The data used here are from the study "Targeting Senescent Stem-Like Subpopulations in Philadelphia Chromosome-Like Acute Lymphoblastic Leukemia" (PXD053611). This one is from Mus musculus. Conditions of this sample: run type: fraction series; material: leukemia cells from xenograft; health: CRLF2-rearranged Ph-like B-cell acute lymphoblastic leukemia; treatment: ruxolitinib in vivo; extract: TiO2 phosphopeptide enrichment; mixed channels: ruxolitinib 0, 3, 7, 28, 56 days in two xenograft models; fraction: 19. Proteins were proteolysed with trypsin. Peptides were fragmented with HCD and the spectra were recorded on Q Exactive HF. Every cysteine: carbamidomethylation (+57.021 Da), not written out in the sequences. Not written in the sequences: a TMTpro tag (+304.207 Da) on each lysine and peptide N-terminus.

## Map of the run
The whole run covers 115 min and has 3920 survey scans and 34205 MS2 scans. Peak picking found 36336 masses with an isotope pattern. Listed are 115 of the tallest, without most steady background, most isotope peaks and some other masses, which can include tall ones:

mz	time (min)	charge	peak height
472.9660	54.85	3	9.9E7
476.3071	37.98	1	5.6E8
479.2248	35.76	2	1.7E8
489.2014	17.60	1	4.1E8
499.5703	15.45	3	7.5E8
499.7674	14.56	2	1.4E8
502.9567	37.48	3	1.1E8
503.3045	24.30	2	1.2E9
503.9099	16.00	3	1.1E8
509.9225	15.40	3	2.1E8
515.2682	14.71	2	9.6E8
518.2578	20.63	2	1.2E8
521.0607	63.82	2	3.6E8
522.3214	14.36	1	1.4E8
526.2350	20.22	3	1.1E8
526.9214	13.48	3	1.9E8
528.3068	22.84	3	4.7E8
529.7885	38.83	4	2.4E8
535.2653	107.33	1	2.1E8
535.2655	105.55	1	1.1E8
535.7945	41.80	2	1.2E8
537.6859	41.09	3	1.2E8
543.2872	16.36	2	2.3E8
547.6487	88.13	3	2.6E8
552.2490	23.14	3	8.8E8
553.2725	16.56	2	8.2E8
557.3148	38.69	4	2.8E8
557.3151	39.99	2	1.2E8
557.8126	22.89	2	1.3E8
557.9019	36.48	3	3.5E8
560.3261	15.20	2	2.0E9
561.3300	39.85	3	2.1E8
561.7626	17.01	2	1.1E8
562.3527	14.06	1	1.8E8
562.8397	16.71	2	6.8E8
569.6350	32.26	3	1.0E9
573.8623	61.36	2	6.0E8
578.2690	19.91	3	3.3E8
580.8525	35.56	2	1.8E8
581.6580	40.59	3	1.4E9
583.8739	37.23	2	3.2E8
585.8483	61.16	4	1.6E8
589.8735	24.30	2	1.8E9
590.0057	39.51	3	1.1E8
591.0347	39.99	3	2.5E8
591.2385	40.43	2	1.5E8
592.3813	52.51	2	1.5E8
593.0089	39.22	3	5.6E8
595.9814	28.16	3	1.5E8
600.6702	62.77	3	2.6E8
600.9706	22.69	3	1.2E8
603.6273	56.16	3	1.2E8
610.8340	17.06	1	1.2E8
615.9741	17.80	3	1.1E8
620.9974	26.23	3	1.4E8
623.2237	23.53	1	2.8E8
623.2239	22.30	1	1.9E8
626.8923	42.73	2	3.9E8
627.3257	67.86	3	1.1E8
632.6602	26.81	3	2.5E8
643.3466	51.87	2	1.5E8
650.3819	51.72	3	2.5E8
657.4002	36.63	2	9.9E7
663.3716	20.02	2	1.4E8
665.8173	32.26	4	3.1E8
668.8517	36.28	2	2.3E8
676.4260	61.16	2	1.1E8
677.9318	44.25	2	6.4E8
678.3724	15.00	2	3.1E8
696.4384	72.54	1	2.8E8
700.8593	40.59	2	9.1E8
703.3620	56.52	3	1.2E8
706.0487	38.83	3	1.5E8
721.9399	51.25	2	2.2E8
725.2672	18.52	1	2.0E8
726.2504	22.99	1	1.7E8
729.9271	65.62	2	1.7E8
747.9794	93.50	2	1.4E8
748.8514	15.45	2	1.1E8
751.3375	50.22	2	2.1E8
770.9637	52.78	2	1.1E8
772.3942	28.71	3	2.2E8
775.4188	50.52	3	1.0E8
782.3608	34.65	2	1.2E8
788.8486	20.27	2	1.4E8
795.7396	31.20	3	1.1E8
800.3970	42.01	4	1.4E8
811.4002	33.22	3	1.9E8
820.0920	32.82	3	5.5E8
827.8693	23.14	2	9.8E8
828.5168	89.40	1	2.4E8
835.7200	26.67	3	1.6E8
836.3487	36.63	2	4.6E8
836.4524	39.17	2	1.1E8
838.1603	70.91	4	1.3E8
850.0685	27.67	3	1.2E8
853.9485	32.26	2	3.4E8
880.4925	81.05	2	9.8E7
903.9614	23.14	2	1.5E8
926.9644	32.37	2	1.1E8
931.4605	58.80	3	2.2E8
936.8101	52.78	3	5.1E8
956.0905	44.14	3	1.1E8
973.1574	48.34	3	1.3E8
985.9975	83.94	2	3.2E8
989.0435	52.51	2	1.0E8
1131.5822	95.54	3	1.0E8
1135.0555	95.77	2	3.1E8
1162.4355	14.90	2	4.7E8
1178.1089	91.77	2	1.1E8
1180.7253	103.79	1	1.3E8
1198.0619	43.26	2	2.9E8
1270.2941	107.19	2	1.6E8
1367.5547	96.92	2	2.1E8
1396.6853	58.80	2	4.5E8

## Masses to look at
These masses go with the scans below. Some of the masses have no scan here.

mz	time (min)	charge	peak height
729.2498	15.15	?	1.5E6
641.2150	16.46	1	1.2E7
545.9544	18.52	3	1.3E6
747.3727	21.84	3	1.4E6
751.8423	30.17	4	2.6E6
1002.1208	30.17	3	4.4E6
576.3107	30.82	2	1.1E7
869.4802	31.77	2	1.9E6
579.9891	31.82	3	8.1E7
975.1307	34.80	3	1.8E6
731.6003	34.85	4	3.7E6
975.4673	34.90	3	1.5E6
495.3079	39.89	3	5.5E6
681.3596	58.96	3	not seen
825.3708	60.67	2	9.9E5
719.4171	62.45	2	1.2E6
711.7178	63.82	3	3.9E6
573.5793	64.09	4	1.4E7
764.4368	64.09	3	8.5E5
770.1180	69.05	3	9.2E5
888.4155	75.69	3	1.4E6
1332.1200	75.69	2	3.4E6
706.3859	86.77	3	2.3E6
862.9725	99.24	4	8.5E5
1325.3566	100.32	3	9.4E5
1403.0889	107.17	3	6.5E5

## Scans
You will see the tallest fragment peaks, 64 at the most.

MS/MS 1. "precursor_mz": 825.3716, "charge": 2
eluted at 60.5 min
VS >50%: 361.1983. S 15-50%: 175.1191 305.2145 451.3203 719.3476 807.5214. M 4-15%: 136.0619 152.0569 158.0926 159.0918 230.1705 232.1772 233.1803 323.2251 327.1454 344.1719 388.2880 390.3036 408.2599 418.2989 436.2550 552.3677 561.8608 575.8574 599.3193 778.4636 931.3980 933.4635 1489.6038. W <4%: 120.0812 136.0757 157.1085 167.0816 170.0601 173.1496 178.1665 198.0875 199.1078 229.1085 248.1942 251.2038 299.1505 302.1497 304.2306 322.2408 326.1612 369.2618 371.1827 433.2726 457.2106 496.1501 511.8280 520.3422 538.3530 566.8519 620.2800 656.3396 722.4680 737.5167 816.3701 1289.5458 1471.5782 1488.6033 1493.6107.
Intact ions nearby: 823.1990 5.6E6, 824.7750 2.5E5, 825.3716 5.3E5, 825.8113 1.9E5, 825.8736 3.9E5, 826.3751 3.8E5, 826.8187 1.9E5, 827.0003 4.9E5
Peak assignments: 175.1191 (y1) | 361.1983 (y2) | 620.2800 (y5) | 719.3476 (y6) | 436.2550 (b1) | 599.3193 (b2) | 656.3396 (b3) | 816.3701 (b4) | 931.3980 (b5) | 1289.5458 (b9) | 157.1085 (y1-H2O) | 158.0926 (y1-NH3) | 344.1719 (y2-NH3) | 408.2599 (a1) | 496.1501 (internal YGCD) | 136.0757 (imm. Y) | 159.0918 (imm. W) | 305.2145 (intact tag)
Rank 1: MYGCDVGSDWR 80% / M[+15.9949]FGCDVGSDWR 15%
Different peptides fit this precursor.

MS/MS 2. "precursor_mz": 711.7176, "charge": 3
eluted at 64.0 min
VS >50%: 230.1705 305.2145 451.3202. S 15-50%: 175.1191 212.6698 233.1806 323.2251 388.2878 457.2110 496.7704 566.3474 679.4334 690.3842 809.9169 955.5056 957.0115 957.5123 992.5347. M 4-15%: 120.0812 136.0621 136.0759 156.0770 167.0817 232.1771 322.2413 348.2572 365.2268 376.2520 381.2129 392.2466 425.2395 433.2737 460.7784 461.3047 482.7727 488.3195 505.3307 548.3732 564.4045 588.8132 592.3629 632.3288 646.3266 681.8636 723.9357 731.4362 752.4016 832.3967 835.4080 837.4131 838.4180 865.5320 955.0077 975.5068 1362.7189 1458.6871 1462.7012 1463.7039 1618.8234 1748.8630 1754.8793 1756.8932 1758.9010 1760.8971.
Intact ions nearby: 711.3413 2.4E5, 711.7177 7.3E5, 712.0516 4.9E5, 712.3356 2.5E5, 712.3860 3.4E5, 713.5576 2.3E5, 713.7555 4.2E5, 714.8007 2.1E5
Peak assignments: 451.3202 (y1) | 566.3474 (y2) | 679.4334 (y3) | 865.5320 (y5) | 433.2737 (y5++) | 392.2466 (b1) | 505.3307 (b2) | 592.3629 (b3) | 992.5347 (b6) | 496.7704 (b6++) | 731.4362 (b4-NH3) | 975.5068 (b6-NH3) | 1618.8234 (b12-CH4SO) | 690.3842 (p-CH4SO+++) | 305.2145 (intact tag)
Rank 1: SLSREDM[+15.9949]ESVLDK 99%

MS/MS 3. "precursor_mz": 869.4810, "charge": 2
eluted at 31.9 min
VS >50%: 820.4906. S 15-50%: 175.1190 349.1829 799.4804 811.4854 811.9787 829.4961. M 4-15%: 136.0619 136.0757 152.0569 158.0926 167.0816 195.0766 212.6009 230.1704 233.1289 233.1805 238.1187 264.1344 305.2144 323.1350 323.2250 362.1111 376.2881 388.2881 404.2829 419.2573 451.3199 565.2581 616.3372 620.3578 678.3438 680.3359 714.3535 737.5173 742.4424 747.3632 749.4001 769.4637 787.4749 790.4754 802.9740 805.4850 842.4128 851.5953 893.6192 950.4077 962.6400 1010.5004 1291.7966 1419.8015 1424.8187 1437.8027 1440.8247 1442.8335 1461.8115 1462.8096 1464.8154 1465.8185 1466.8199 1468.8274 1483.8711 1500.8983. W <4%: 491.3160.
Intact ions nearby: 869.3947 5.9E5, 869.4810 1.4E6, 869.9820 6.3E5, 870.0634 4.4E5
Peak assignments: 175.1190 (y1) | 349.1829 (y3) | 565.2581 (y5) | 678.3438 (y6) | 737.5173 (b1) | 893.6192 (b2) | 158.0926 (y1-NH3) | 747.3632 (y7-H3PO4) | 962.6400 (b3-H3PO4) | 1291.7966 (b6-H3PO4) | 820.4906 (p-H3PO4++) | 305.2144 (intact tag)
Rank 1: KRS[+79.9663]ISESSR 99%

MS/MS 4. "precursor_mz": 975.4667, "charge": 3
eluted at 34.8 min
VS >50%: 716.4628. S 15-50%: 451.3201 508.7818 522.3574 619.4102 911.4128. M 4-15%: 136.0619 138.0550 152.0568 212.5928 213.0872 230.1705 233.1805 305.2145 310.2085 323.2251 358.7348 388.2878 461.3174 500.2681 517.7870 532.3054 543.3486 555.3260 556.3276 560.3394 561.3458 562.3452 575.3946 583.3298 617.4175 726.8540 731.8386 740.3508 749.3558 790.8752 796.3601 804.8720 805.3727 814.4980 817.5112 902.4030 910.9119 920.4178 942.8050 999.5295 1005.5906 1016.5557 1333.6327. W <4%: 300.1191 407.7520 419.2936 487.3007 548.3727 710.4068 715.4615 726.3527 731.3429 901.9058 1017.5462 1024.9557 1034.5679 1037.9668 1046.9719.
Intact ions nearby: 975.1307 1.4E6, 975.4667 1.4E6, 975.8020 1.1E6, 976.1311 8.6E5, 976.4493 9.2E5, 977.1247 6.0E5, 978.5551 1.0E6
Peak assignments: 451.3201 (y1) | 522.3574 (y2) | 619.4102 (y3) | 310.2085 (y3++) | 716.4628 (y4) | 358.7348 (y4++) | 817.5112 (y5) | 1005.5906 (y7) | 461.3174 (b1) | 617.4175 (b2) | 1034.5679 (b6) | 517.7870 (b6++) | 814.4980 (b4-H2O) | 407.7520 (b4-H2O++) | 1016.5557 (b6-H2O) | 1017.5462 (b6-NH3) | 508.7818 (b6-H2O++) | 740.3508 (b10-H3PO4++) | 804.8720 (b11-H3PO4++) | 910.9119 (b13-H3PO4++) | 213.0872 (internal PD) | 300.1191 (internal PDS) | 305.2145 (intact tag) | 805.3727 (b11-H3PO4++ iso1) | 911.4128 (b13-H3PO4++ iso1)
Rank 1: RRQSSDSCS[+79.9663]EEPDSTTPPAK via the M+1 peak 40% / RRQS[+79.9663]SDSCSEEPDSTTPPAK via the M+1 peak 35% / RRQSSDS[+79.9663]CSEEPDSTTPPAK via the M+1 peak 25%
These differ only in where the modification sits.

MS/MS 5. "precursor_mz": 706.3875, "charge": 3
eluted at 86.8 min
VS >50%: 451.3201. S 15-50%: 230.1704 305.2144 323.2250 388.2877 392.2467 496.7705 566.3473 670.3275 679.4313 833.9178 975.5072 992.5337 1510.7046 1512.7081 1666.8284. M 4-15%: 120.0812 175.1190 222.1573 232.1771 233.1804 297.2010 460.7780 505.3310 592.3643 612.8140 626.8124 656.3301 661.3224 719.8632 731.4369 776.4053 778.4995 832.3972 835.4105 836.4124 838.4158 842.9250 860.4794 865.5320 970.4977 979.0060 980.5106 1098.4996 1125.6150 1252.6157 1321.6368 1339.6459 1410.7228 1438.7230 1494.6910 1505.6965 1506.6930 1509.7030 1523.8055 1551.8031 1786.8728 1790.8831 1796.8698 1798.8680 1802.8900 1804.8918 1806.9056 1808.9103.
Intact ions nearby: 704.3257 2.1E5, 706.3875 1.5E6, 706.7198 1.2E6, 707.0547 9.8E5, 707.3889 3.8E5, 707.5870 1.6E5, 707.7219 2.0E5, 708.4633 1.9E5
Compared with scan 2, this peptide measures about 15.99 Da lighter. The peaks in common include scan 2's b2, b3, b6, b6++, y1, y2, y3 and y5.
Peak assignments: 451.3201 (y1) | 566.3473 (y2) | 679.4313 (y3) | 778.4995 (y4) | 865.5320 (y5) | 1125.6150 (y7) | 392.2467 (b1) | 505.3310 (b2) | 592.3643 (b3) | 992.5337 (b6) | 496.7705 (b6++) | 1252.6157 (b8) | 626.8124 (b8++) | 1339.6459 (b9) | 670.3275 (b9++) | 1438.7230 (b10) | 719.8632 (b10++) | 1551.8031 (b11) | 776.4053 (b11++) | 1666.8284 (b12) | 833.9178 (b12++) | 731.4369 (b4-NH3) | 860.4794 (b5-NH3) | 975.5072 (b6-NH3) | 1321.6368 (b9-H2O) | 661.3224 (b9-H2O++) | 1410.7228 (a10) | 1523.8055 (a11) | 305.2144 (intact tag)
Rank 1: SLSREDMESVLDK 99%

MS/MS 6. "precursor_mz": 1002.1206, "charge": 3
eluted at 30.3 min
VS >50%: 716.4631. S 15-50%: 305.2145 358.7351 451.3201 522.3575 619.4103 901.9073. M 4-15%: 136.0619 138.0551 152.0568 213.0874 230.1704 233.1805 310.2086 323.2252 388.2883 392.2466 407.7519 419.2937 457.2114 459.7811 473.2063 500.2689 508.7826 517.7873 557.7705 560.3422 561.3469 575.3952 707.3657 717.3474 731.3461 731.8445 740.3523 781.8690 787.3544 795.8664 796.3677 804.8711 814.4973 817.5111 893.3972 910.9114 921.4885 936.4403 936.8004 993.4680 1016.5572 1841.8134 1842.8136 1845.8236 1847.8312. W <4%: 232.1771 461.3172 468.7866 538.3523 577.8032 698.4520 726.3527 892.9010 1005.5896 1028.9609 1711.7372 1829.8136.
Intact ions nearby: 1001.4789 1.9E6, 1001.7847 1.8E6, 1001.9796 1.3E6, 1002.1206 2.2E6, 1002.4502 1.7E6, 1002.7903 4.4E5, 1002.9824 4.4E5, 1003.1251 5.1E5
Peak assignments: 451.3201 (y1) | 522.3575 (y2) | 619.4103 (y3) | 310.2086 (y3++) | 716.4631 (y4) | 358.7351 (y4++) | 817.5111 (y5) | 459.7811 (y6++) | 461.3172 (b1) | 557.7705 (b6++) | 698.4520 (y4-H2O) | 814.4973 (b4-H3PO4) | 407.7519 (b4-H3PO4++) | 1016.5572 (b6-H3PO4) | 508.7826 (b6-H3PO4++) | 740.3523 (b10-H3PO4++) | 804.8711 (b11-H3PO4++) | 910.9114 (b13-H3PO4++) | 213.0874 (internal PD) | 305.2145 (intact tag)
Rank 1: RRQS[+79.9663]SDSCSEEPDS[+79.9663]TTPPAK via the M+1 peak 65% / RRQS[+79.9663]SDSCSEEPDST[+79.9663]TPPAK via the M+1 peak 25% / RRQS[+79.9663]SDSCSEEPDSTT[+79.9663]PPAK via the M+1 peak 5%
These differ only in where the modification sits.

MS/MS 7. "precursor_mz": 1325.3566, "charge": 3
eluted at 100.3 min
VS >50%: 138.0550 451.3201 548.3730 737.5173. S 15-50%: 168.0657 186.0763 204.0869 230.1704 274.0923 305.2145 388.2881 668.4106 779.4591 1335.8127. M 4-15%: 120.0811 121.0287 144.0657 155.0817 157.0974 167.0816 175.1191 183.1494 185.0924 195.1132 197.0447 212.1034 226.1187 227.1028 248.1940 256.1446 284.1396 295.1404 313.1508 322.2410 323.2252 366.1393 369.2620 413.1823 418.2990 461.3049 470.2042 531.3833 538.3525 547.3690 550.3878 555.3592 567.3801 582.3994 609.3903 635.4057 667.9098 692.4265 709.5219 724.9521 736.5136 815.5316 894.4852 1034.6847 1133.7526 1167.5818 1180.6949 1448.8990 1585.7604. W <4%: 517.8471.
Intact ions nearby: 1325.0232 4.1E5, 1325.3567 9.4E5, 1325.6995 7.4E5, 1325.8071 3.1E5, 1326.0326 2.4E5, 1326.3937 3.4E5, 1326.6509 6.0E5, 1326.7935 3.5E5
Peak assignments: 451.3201 (y1) | 548.3730 (y2) | 635.4057 (y3) | 692.4265 (y4) | 779.4591 (y5) | 894.4852 (y6) | 1167.5818 (y9) | 1585.7604 (y13) | 737.5173 (b1) | 369.2620 (b1++) | 461.3049 (b3++) | 1034.6847 (b4) | 517.8471 (b4++) | 1133.7526 (b5) | 567.3801 (b5++) | 1335.8127 (b7) | 668.4106 (b7++) | 1448.8990 (b8) | 724.9521 (b8++) | 709.5219 (a1) | 157.0974 (internal PS-CO) | 167.0816 (internal PS-H2O) | 185.0924 (internal PS) | 227.1028 (internal PQ[+0.9840]) | 256.1446 (internal PW-CO) | 284.1396 (internal PW) | 313.1508 (internal GASP) | 413.1823 (internal PWE) | 470.2042 (internal PWEG) | 120.0811 (imm. F) | 305.2145 (intact tag)
Rank 1: KPSLVSDLPWEGASPQ[+0.9840]SPSFSGSEDSGSPK 50% / KPSLVSDLPWEGASPQSPSFSGSEDSGSPK via the M+1 peak 40%
Deamidation and a 13C precursor both add about 1 Da.

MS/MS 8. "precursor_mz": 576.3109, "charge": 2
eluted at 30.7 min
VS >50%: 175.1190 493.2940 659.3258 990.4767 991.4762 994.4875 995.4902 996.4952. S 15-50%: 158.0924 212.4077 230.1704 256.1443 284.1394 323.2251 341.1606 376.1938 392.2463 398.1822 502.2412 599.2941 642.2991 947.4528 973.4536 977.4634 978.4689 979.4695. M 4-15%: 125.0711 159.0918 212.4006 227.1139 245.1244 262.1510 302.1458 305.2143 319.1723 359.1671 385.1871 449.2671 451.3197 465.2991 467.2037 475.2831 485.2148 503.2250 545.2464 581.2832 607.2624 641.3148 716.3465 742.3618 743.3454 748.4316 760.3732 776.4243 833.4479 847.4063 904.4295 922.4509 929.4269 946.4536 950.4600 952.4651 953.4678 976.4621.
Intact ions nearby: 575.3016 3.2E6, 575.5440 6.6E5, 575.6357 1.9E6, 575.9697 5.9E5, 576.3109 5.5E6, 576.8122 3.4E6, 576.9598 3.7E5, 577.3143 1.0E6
Peak assignments: 175.1190 (y1) | 262.1510 (y2) | 319.1723 (y3) | 376.1938 (y4) | 659.3258 (y6) | 760.3732 (y7) | 392.2463 (b1) | 493.2940 (b2) | 776.4243 (b4) | 833.4479 (b5) | 158.0924 (y1-NH3) | 245.1244 (y2-NH3) | 302.1458 (y3-NH3) | 359.1671 (y4-NH3) | 545.2464 (y5-NH3) | 641.3148 (y6-H2O) | 642.2991 (y6-NH3) | 742.3618 (y7-H2O) | 743.3454 (y7-NH3) | 475.2831 (b2-H2O) | 465.2991 (a2) | 748.4316 (a4) | 341.1606 (internal PWG) | 385.1871 (internal TPW) | 398.1822 (internal PWGG) | 485.2148 (internal PWGGS) | 159.0918 (imm. W) | 305.2143 (intact tag)
Rank 1: STPWGGSR 99%

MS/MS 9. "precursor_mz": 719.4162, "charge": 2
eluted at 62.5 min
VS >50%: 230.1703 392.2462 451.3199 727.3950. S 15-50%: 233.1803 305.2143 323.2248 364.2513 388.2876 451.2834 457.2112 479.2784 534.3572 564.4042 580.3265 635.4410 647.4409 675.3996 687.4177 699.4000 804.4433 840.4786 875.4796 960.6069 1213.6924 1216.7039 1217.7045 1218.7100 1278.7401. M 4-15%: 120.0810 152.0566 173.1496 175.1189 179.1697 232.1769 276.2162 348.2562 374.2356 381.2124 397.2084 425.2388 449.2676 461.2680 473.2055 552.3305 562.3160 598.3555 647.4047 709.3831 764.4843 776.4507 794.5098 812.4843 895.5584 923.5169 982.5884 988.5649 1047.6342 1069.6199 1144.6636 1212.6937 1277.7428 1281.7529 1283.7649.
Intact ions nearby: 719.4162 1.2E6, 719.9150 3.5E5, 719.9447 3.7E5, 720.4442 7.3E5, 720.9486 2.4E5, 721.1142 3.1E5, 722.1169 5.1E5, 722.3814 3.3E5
Peak assignments: 451.3199 (y1) | 598.3555 (y2) | 392.2462 (b1) | 479.2784 (b2) | 580.3265 (b3) | 727.3950 (b4) | 840.4786 (b5) | 534.3572 (y2-CH4SO) | 647.4409 (y3-CH4SO) | 794.5098 (y4-CH4SO) | 895.5584 (y5-CH4SO) | 982.5884 (y6-CH4SO) | 461.2680 (b2-H2O) | 562.3160 (b3-H2O) | 709.3831 (b4-H2O) | 923.5169 (b6-CH4SO) | 364.2513 (a1) | 451.2834 (a2) | 552.3305 (a3) | 699.4000 (a4) | 812.4843 (a5) | 687.4177 (p-CH4SO++) | 120.0810 (imm. F) | 305.2143 (intact tag)
Rank 1: SSTFLM[+15.9949]K 99%

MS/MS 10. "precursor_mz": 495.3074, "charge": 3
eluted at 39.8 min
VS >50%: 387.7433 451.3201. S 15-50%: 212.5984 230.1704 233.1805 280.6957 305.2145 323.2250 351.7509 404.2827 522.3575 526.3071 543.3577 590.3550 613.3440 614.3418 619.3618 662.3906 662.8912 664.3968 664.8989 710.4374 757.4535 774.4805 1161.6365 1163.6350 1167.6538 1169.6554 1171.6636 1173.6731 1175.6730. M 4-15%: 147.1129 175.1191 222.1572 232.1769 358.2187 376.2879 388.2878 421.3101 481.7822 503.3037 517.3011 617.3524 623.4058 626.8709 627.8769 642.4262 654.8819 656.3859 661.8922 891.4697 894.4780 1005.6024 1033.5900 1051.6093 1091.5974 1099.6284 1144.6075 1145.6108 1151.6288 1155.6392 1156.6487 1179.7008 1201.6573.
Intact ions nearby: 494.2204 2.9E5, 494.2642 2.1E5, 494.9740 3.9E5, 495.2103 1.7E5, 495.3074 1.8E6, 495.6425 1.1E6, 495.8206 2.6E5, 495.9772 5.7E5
Peak assignments: 451.3201 (y1) | 522.3575 (y2) | 623.4058 (y3) | 710.4374 (y4) | 404.2827 (b1) | 280.6957 (b2++) | 774.4805 (b4) | 387.7433 (b4++) | 481.7822 (b6++) | 1033.5900 (b7) | 517.3011 (b7++) | 543.3577 (b2-NH3) | 642.4262 (b3-NH3) | 757.4535 (b4-NH3) | 376.2879 (a1) | 1005.6024 (a7) | 305.2145 (intact tag)
Rank 1: VRVDSTAK 99%

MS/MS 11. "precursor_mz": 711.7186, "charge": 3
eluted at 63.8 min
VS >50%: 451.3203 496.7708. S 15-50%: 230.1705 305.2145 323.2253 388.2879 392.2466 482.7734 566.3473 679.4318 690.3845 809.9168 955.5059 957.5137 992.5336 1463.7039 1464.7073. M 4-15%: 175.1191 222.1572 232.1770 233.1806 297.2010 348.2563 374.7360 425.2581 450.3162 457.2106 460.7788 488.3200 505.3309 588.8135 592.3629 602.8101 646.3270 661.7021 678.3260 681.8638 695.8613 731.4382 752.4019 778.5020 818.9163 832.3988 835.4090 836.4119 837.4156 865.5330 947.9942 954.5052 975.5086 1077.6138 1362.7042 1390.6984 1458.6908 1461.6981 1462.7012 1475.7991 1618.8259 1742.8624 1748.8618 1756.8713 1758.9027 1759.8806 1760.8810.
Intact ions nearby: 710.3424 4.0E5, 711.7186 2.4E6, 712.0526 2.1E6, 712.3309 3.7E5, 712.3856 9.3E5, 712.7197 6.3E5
Same precursor as scan 2 and at about the same time. Shared peaks include scan 2's b2, b3, b6, b6++, y1, y2, y3 and y5.
Peak assignments: 451.3203 (y1) | 566.3473 (y2) | 679.4318 (y3) | 778.5020 (y4) | 865.5330 (y5) | 392.2466 (b1) | 505.3309 (b2) | 592.3629 (b3) | 374.7360 (b4++) | 992.5336 (b6) | 496.7708 (b6++) | 678.3260 (b9++) | 1077.6138 (y7-CH4SO) | 731.4382 (b4-NH3) | 975.5086 (b6-NH3) | 1618.8259 (b12-CH4SO) | 690.3845 (p-CH4SO+++) | 305.2145 (intact tag)
Rank 1: SLSREDM[+15.9949]ESVLDK 99%

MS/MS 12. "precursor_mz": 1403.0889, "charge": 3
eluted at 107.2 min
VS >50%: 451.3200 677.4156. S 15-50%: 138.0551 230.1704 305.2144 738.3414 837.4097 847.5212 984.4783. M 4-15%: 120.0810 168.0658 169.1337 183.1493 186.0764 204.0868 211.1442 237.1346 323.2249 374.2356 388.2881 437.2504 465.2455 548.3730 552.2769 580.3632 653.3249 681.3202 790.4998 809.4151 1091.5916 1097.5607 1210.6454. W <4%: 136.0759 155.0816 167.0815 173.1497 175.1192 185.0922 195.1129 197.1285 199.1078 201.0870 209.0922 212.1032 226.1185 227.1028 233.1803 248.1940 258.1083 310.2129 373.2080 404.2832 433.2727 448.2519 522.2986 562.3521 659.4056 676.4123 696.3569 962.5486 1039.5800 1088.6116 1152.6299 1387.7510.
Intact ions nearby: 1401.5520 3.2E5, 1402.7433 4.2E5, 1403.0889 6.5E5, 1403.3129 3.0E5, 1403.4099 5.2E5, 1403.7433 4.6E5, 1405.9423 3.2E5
Peak assignments: 451.3200 (y1) | 580.3632 (y2) | 677.4156 (y3) | 790.4998 (y4) | 847.5212 (y5) | 962.5486 (y6) | 1091.5916 (y7) | 465.2455 (b1) | 552.2769 (b2) | 681.3202 (b3) | 738.3414 (b4) | 837.4097 (b5) | 984.4783 (b6) | 1097.5607 (b7) | 1210.6454 (b8) | 1152.6299 (b18++) | 562.3521 (y2-H2O) | 659.4056 (y3-H2O) | 437.2504 (a1) | 653.3249 (a3) | 809.4151 (a5) | 169.1337 (internal PV-CO) | 183.1493 (internal PL-CO) | 197.1285 (internal PV) | 199.1078 (internal TP) | 209.0922 (internal EP-H2O) | 211.1442 (internal PL) | 227.1028 (internal EP) | 258.1083 (internal EQ) | 310.2129 (internal PVI) | 696.3569 (internal PLEQLD) | 120.0810 (imm. F) | 305.2144 (intact tag)
Rank 1: CSEGVFLLTTTPRPVIVEPLEQLDDEDGLPEK via the M+2 peak 90%

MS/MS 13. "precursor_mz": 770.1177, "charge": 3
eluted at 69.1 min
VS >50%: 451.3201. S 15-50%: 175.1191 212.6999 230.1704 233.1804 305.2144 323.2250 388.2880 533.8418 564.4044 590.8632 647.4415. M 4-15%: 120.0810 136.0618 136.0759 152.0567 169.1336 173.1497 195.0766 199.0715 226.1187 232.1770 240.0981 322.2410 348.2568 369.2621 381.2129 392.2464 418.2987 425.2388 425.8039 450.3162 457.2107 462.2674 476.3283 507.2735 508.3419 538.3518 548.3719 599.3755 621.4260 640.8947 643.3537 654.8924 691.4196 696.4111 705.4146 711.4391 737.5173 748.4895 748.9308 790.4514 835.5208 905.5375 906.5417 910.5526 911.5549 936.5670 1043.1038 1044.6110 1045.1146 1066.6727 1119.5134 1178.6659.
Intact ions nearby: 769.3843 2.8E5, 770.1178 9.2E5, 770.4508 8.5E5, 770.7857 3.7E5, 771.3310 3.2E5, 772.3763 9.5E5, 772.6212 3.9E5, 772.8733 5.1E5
Peak assignments: 451.3201 (y1) | 564.4044 (y2) | 711.4391 (y3) | 737.5173 (b1) | 369.2621 (b1++) | 425.8039 (b2++) | 476.3283 (b3++) | 1066.6727 (b4) | 533.8418 (b4++) | 590.8632 (b5++) | 654.8924 (b6++) | 705.4146 (b7++) | 748.9308 (b8++) | 647.4415 (y3-CH4SO) | 748.4895 (y4-CH4SO) | 835.5208 (y5-CH4SO) | 936.5670 (y6-CH4SO) | 1178.6659 (y8-CH4SO) | 696.4111 (b7-H2O++) | 790.4514 (b9-H2O++) | 305.2144 (intact tag)
Rank 1: KLTDNQTSTM[+15.9949]IK 99%

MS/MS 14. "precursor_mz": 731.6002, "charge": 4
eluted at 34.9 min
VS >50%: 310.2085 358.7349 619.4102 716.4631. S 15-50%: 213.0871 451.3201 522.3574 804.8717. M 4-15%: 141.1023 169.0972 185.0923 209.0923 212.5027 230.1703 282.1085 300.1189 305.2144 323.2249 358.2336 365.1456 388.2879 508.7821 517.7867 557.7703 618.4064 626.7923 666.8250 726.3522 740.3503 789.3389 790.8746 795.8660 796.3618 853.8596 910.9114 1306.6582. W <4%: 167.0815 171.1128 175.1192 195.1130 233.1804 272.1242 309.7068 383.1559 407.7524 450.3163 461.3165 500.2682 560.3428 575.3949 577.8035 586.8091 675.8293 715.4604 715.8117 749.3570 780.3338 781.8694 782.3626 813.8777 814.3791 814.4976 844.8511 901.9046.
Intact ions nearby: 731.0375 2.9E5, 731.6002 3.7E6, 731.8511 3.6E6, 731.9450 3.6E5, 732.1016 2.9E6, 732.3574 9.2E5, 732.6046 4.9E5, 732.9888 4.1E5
Peak assignments: 451.3201 (y1) | 522.3574 (y2) | 619.4102 (y3) | 310.2085 (y3++) | 716.4631 (y4) | 358.7349 (y4++) | 461.3165 (b1) | 557.7703 (b6++) | 789.3389 (b10++) | 853.8596 (b11++) | 814.4976 (b4-H3PO4) | 407.7524 (b4-H3PO4++) | 508.7821 (b6-H3PO4++) | 675.8293 (b9-H3PO4++) | 715.8117 (b9-H2O++) | 740.3503 (b10-H3PO4++) | 780.3338 (b10-H2O++) | 804.8717 (b11-H3PO4++) | 844.8511 (b11-H2O++) | 910.9114 (b13-H3PO4++) | 141.1023 (internal PA-CO) | 169.0972 (internal PA) | 185.0923 (internal PD-CO) | 195.1130 (internal PP) | 213.0871 (internal PD) | 282.1085 (internal PDS-H2O) | 300.1189 (internal PDS) | 305.2144 (intact tag)
Rank 1: RRQS[+79.9663]SDSCSEEPDSTTPPAK 90% / RRQSS[+79.9663]DSCSEEPDSTTPPAK 10%
These differ only in where the modification sits.

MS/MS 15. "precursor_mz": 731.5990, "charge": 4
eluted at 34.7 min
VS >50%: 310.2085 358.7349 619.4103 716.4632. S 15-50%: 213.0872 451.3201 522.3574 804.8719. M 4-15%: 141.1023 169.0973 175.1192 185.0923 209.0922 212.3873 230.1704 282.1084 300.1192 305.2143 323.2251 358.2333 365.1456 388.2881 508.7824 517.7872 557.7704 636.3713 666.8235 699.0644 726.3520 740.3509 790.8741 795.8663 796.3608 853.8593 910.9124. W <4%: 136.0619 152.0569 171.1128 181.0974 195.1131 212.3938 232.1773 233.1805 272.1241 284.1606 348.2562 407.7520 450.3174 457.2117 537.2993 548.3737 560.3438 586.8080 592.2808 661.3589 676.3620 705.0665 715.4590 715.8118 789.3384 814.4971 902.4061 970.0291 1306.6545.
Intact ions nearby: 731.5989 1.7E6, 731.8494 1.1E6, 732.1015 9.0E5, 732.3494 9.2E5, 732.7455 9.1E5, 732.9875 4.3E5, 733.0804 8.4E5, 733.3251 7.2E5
Same precursor as scan 14 and at about the same time. The peaks in common include scan 14's b10++, b11++, y1, y2, y3, y3++, y4 and y4++.
Peak assignments: 451.3201 (y1) | 522.3574 (y2) | 619.4103 (y3) | 310.2085 (y3++) | 716.4632 (y4) | 358.7349 (y4++) | 557.7704 (b6++) | 789.3384 (b10++) | 853.8593 (b11++) | 814.4971 (b4-H3PO4) | 407.7520 (b4-H3PO4++) | 508.7824 (b6-H3PO4++) | 592.2808 (b7-H2O++) | 715.8118 (b9-H2O++) | 740.3509 (b10-H3PO4++) | 804.8719 (b11-H3PO4++) | 910.9124 (b13-H3PO4++) | 141.1023 (internal PA-CO) | 169.0973 (internal PA) | 185.0923 (internal PD-CO) | 195.1131 (internal PP) | 213.0872 (internal PD) | 282.1084 (internal PDS-H2O) | 300.1192 (internal PDS) | 305.2143 (intact tag)
Rank 1: RRQS[+79.9663]SDSCSEEPDSTTPPAK 80% / RRQSS[+79.9663]DSCSEEPDSTTPPAK 10%
These differ only in where the modification sits.

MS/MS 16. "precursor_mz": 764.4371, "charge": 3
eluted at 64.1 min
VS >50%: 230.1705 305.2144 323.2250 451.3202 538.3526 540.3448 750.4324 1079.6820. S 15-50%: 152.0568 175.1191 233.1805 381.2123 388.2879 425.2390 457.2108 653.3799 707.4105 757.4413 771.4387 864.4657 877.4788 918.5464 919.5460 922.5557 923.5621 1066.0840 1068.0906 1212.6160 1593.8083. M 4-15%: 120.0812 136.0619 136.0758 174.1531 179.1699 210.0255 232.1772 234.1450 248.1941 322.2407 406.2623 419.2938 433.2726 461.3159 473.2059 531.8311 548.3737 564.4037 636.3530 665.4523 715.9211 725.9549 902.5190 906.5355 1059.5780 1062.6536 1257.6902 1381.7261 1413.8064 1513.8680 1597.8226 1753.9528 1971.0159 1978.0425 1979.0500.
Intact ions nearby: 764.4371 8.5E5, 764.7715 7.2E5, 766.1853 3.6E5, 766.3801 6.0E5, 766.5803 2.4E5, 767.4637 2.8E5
Peak assignments: 451.3202 (y1) | 538.3526 (y2) | 653.3799 (y3) | 750.4324 (y4) | 1212.6160 (y8) | 461.3159 (b1) | 1079.6820 (b4) | 540.3448 (b4++) | 1413.8064 (b7) | 707.4105 (b7++) | 771.4387 (b8++) | 1753.9528 (b10) | 877.4788 (b10++) | 636.3530 (y3-NH3) | 1062.6536 (b4-NH3) | 531.8311 (b4-NH3++) | 136.0758 (imm. Y) | 305.2144 (intact tag)
Rank 1: RKADGYNQPDSK 99%

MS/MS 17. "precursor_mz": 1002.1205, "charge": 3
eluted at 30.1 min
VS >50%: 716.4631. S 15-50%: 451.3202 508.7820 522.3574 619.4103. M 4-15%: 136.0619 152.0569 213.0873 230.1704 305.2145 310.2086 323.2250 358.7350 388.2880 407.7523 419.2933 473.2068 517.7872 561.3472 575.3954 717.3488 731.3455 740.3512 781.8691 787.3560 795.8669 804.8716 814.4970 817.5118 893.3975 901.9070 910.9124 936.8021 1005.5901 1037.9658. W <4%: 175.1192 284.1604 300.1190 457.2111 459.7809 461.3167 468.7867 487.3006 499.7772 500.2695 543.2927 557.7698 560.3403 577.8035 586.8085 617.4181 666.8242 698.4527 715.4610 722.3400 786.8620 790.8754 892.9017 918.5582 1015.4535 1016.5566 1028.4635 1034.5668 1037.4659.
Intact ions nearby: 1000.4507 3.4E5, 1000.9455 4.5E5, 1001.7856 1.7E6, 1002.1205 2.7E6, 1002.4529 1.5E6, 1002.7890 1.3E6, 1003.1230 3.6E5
Peak assignments: 451.3202 (y1) | 522.3574 (y2) | 619.4103 (y3) | 310.2086 (y3++) | 716.4631 (y4) | 358.7350 (y4++) | 817.5118 (y5) | 918.5582 (y6) | 459.7809 (y6++) | 461.3167 (b1) | 617.4181 (b2) | 557.7698 (b6++) | 698.4527 (y4-H2O) | 814.4970 (b4-H3PO4) | 407.7523 (b4-H3PO4++) | 1016.5566 (b6-H3PO4) | 508.7820 (b6-H3PO4++) | 740.3512 (b10-H3PO4++) | 804.8716 (b11-H3PO4++) | 910.9124 (b13-H3PO4++) | 213.0873 (internal PD) | 305.2145 (intact tag)
Rank 1: RRQS[+79.9663]SDSCSEEPDS[+79.9663]TTPPAK via the M+1 peak 90%

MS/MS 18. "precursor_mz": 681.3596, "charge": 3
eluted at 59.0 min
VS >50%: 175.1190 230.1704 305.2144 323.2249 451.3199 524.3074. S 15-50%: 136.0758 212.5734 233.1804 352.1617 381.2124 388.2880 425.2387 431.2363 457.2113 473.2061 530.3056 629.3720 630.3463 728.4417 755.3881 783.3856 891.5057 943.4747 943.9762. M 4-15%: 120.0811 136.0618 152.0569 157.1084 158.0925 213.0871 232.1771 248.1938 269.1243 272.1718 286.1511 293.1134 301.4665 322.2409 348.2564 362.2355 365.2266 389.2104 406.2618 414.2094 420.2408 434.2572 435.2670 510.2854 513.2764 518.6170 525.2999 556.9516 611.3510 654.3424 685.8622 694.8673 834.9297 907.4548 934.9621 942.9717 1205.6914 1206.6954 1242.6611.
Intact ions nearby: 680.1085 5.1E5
Peak assignments: 175.1190 (y1) | 431.2363 (y4) | 530.3056 (y5) | 629.3720 (y6) | 728.4417 (y7) | 891.5057 (y8) | 524.3074 (y9++) | 630.3463 (y11++) | 694.8673 (y12++) | 362.2355 (b1) | 525.2999 (b2) | 654.3424 (b3) | 783.3856 (b4) | 834.9297 (b12++) | 157.1084 (y1-H2O) | 158.0925 (y1-NH3) | 286.1511 (y2-NH3) | 414.2094 (y4-NH3) | 513.2764 (y5-NH3) | 1242.6611 (y11-NH3) | 685.8622 (y12-H2O++) | 755.3881 (a4) | 136.0758 (imm. Y) | 305.2144 (intact tag)
Rank 1: GYEEPDRYVVVGAQR 99%

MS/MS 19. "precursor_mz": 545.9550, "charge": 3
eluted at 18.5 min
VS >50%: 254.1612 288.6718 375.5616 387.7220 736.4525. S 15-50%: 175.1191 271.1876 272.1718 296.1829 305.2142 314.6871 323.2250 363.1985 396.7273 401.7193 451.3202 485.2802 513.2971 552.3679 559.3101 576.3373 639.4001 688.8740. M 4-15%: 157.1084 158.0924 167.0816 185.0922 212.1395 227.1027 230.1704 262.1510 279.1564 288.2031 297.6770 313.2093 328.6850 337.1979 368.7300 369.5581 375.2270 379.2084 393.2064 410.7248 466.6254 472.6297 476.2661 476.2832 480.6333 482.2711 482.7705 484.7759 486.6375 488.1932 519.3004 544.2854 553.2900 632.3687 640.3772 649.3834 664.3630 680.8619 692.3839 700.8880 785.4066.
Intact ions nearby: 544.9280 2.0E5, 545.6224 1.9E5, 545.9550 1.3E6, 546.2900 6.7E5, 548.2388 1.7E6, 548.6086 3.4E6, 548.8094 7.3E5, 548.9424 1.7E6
Peak assignments: none
Rank 1: none found

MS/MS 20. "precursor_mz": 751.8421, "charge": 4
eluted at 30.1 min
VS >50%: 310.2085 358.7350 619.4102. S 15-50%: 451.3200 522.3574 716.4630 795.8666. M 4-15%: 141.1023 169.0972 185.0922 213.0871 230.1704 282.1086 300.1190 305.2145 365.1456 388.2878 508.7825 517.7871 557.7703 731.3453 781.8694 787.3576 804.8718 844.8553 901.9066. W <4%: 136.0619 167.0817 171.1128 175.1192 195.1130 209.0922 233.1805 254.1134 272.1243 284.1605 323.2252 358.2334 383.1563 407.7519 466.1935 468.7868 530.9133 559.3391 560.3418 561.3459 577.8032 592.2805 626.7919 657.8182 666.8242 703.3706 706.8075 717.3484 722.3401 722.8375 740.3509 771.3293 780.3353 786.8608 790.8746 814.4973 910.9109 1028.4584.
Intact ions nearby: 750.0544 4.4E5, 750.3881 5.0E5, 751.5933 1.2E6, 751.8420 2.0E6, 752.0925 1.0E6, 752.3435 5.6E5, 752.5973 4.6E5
Peak assignments: 451.3200 (y1) | 522.3574 (y2) | 619.4102 (y3) | 310.2085 (y3++) | 716.4630 (y4) | 358.7350 (y4++) | 557.7703 (b6++) | 814.4973 (b4-H3PO4) | 407.7519 (b4-H3PO4++) | 508.7825 (b6-H3PO4++) | 592.2805 (b7-H3PO4++) | 780.3353 (b10-H3PO4++) | 844.8553 (b11-H3PO4++) | 141.1023 (internal PA-CO) | 169.0972 (internal PA) | 185.0922 (internal PD-CO) | 195.1130 (internal PP) | 213.0871 (internal PD) | 282.1086 (internal PDS-H2O) | 300.1190 (internal PDS) | 305.2145 (intact tag)
Rank 1: RRQS[+79.9663]SDS[+79.9663]CSEEPDSTTPPAK via the M+1 peak 25% / RRQS[+79.9663]SDSCSEEPDS[+79.9663]TTPPAK via the M+1 peak 20% / RRQS[+79.9663]SDSCSEEPDSTT[+79.9663]PPAK via the M+1 peak 20% / RRQS[+79.9663]SDSCSEEPDST[+79.9663]TPPAK via the M+1 peak 5%
These differ only in where the modification sits.

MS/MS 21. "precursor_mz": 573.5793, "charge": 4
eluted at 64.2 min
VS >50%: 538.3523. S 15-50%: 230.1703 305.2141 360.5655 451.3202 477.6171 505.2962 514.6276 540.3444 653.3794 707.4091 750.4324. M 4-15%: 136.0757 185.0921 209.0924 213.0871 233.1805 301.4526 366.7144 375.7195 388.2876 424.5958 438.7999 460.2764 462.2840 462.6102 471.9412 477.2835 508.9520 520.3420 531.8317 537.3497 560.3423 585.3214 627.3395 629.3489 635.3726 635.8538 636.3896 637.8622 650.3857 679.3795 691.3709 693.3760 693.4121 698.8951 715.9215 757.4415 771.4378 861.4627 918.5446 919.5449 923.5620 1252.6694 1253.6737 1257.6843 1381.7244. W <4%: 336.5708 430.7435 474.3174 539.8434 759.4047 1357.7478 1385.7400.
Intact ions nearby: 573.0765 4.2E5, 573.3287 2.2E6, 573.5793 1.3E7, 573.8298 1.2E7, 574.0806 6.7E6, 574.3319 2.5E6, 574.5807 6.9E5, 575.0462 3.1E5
The same neutral mass as scan 16, at another charge and at about the same time. Shared peaks include that scan's b4++, b7++, b8++, y1, y2, y3 and y4.
Peak assignments: 451.3202 (y1) | 538.3523 (y2) | 653.3794 (y3) | 750.4324 (y4) | 375.7195 (y4++) | 540.3444 (b4++) | 360.5655 (b4+++) | 650.3857 (b6++) | 707.4091 (b7++) | 471.9412 (b7+++) | 771.4378 (b8++) | 514.6276 (b8+++) | 585.3214 (b10+++) | 520.3420 (y2-H2O) | 635.3726 (y3-H2O) | 366.7144 (y4-H2O++) | 861.4627 (y5-NH3) | 430.7435 (y5-H2O++) | 438.7999 (b2-NH3++) | 474.3174 (b3-NH3++) | 531.8317 (b4-NH3++) | 560.3423 (b5-NH3++) | 698.8951 (b7-NH3++) | 185.0921 (internal PD-CO) | 213.0871 (internal PD) | 136.0757 (imm. Y) | 305.2141 (intact tag)
Rank 1: RKADGYNQPDSK 99%

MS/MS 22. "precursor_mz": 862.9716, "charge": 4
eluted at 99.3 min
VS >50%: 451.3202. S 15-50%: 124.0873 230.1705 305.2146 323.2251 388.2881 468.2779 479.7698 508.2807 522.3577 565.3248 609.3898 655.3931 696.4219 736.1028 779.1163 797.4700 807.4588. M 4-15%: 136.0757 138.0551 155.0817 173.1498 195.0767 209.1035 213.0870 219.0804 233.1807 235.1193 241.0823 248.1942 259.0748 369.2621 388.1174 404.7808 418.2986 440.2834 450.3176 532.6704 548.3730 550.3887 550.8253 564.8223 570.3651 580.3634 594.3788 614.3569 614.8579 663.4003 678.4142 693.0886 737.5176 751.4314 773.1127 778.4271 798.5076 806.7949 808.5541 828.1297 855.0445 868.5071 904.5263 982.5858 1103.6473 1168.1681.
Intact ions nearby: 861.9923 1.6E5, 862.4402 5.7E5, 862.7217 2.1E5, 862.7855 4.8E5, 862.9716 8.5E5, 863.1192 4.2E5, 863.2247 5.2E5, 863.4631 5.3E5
Peak assignments: 451.3202 (y1) | 522.3577 (y2) | 609.3898 (y3) | 696.4219 (y4) | 797.4700 (y5) | 868.5071 (y6) | 737.5176 (b1) | 369.2621 (b1++) | 808.5541 (b2) | 404.7808 (b2++) | 798.5076 (b6++) | 532.6704 (b6+++) | 855.0445 (b7++) | 570.3651 (b7+++) | 678.4142 (y4-H2O) | 982.5858 (b10-H3PO4++) | 1103.6473 (b12-H3PO4++) | 1168.1681 (b13-H3PO4++) | 219.0804 (internal M[+15.9949]A) | 305.2146 (intact tag)
Rank 1: KAPKEELAS[+79.9663]DLEEM[+15.9949]ATSSAK via the M+1 peak 99%

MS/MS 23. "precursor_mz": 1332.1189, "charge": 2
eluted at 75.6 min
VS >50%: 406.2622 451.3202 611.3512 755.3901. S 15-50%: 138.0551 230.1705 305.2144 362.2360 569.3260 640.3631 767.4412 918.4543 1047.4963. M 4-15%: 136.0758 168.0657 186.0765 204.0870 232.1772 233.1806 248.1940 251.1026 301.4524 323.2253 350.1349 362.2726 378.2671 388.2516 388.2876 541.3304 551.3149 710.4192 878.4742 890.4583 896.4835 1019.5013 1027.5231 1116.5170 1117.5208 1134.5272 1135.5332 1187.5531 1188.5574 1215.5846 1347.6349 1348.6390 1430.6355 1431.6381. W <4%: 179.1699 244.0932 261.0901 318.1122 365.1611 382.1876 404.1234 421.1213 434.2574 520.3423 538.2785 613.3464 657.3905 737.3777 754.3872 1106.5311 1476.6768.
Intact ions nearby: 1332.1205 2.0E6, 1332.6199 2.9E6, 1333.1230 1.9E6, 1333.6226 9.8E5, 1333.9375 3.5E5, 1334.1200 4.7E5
Peak assignments: 451.3202 (y1) | 611.3512 (y2) | 710.4192 (y3) | 767.4412 (y4) | 896.4835 (y5) | 1027.5231 (y6) | 1187.5531 (y7) | 1430.6355 (y9) | 406.2622 (b1) | 569.3260 (b2) | 640.3631 (b3) | 755.3901 (b4) | 918.4543 (b5) | 1047.4963 (b6) | 1134.5272 (b7) | 1347.6349 (b9) | 1476.6768 (b10) | 878.4742 (y5-H2O) | 551.3149 (b2-H2O) | 737.3777 (b4-H2O) | 1116.5170 (b7-H2O) | 1215.5846 (b8-H2O) | 378.2671 (a1) | 541.3304 (a2) | 890.4583 (a5) | 1019.5013 (a6) | 1106.5311 (a7) | 244.0932 (internal NE) | 261.0901 (internal ME) | 318.1122 (internal MEG) | 350.1349 (internal YAD) | 404.1234 (internal NEC) | 421.1213 (internal ECM) | 136.0758 (imm. Y) | 305.2144 (intact tag) | 1117.5208 (b7-H2O iso1) | 1135.5332 (b7 iso1) | 1188.5574 (y7 iso1) | 1348.6390 (b9 iso1) | 1431.6381 (y9 iso1)
Rank 1: TYADYESVNECMEGVCK 99%

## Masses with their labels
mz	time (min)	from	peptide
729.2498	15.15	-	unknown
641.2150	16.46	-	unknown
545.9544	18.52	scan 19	unknown
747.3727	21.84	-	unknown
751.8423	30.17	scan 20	RRQS[+79.9663]SDS[+79.9663]CSEEPDSTTPPAK via the M+1 peak (only a guess)
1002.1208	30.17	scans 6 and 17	RRQS[+79.9663]SDSCSEEPDS[+79.9663]TTPPAK via the M+1 peak
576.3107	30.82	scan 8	STPWGGSR
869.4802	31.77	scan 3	KRS[+79.9663]ISESSR
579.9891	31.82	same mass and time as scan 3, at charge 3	KRS[+79.9663]ISESSR
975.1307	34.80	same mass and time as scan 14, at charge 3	RRQS[+79.9663]SDSCSEEPDSTTPPAK (site uncertain)
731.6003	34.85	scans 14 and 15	RRQS[+79.9663]SDSCSEEPDSTTPPAK (site uncertain)
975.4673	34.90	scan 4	RRQSSDSCS[+79.9663]EEPDSTTPPAK via the M+1 peak (site uncertain)
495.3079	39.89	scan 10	VRVDSTAK
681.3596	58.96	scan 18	GYEEPDRYVVVGAQR
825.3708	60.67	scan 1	MYGCDVGSDWR (uncertain)
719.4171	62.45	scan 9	SSTFLM[+15.9949]K
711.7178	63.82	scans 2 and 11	SLSREDM[+15.9949]ESVLDK
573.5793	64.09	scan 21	RKADGYNQPDSK
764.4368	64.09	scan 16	RKADGYNQPDSK
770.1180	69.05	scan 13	KLTDNQTSTM[+15.9949]IK
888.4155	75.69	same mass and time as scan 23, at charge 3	TYADYESVNECMEGVCK
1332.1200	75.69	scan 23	TYADYESVNECMEGVCK
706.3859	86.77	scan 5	SLSREDMESVLDK
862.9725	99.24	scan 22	KAPKEELAS[+79.9663]DLEEM[+15.9949]ATSSAK via the M+1 peak
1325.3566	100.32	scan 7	KPSLVSDLPWEGASPQ[+0.9840]SPSFSGSEDSGSPK (uncertain)
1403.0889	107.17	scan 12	CSEGVFLLTTTPRPVIVEPLEQLDDEDGLPEK via the M+2 peak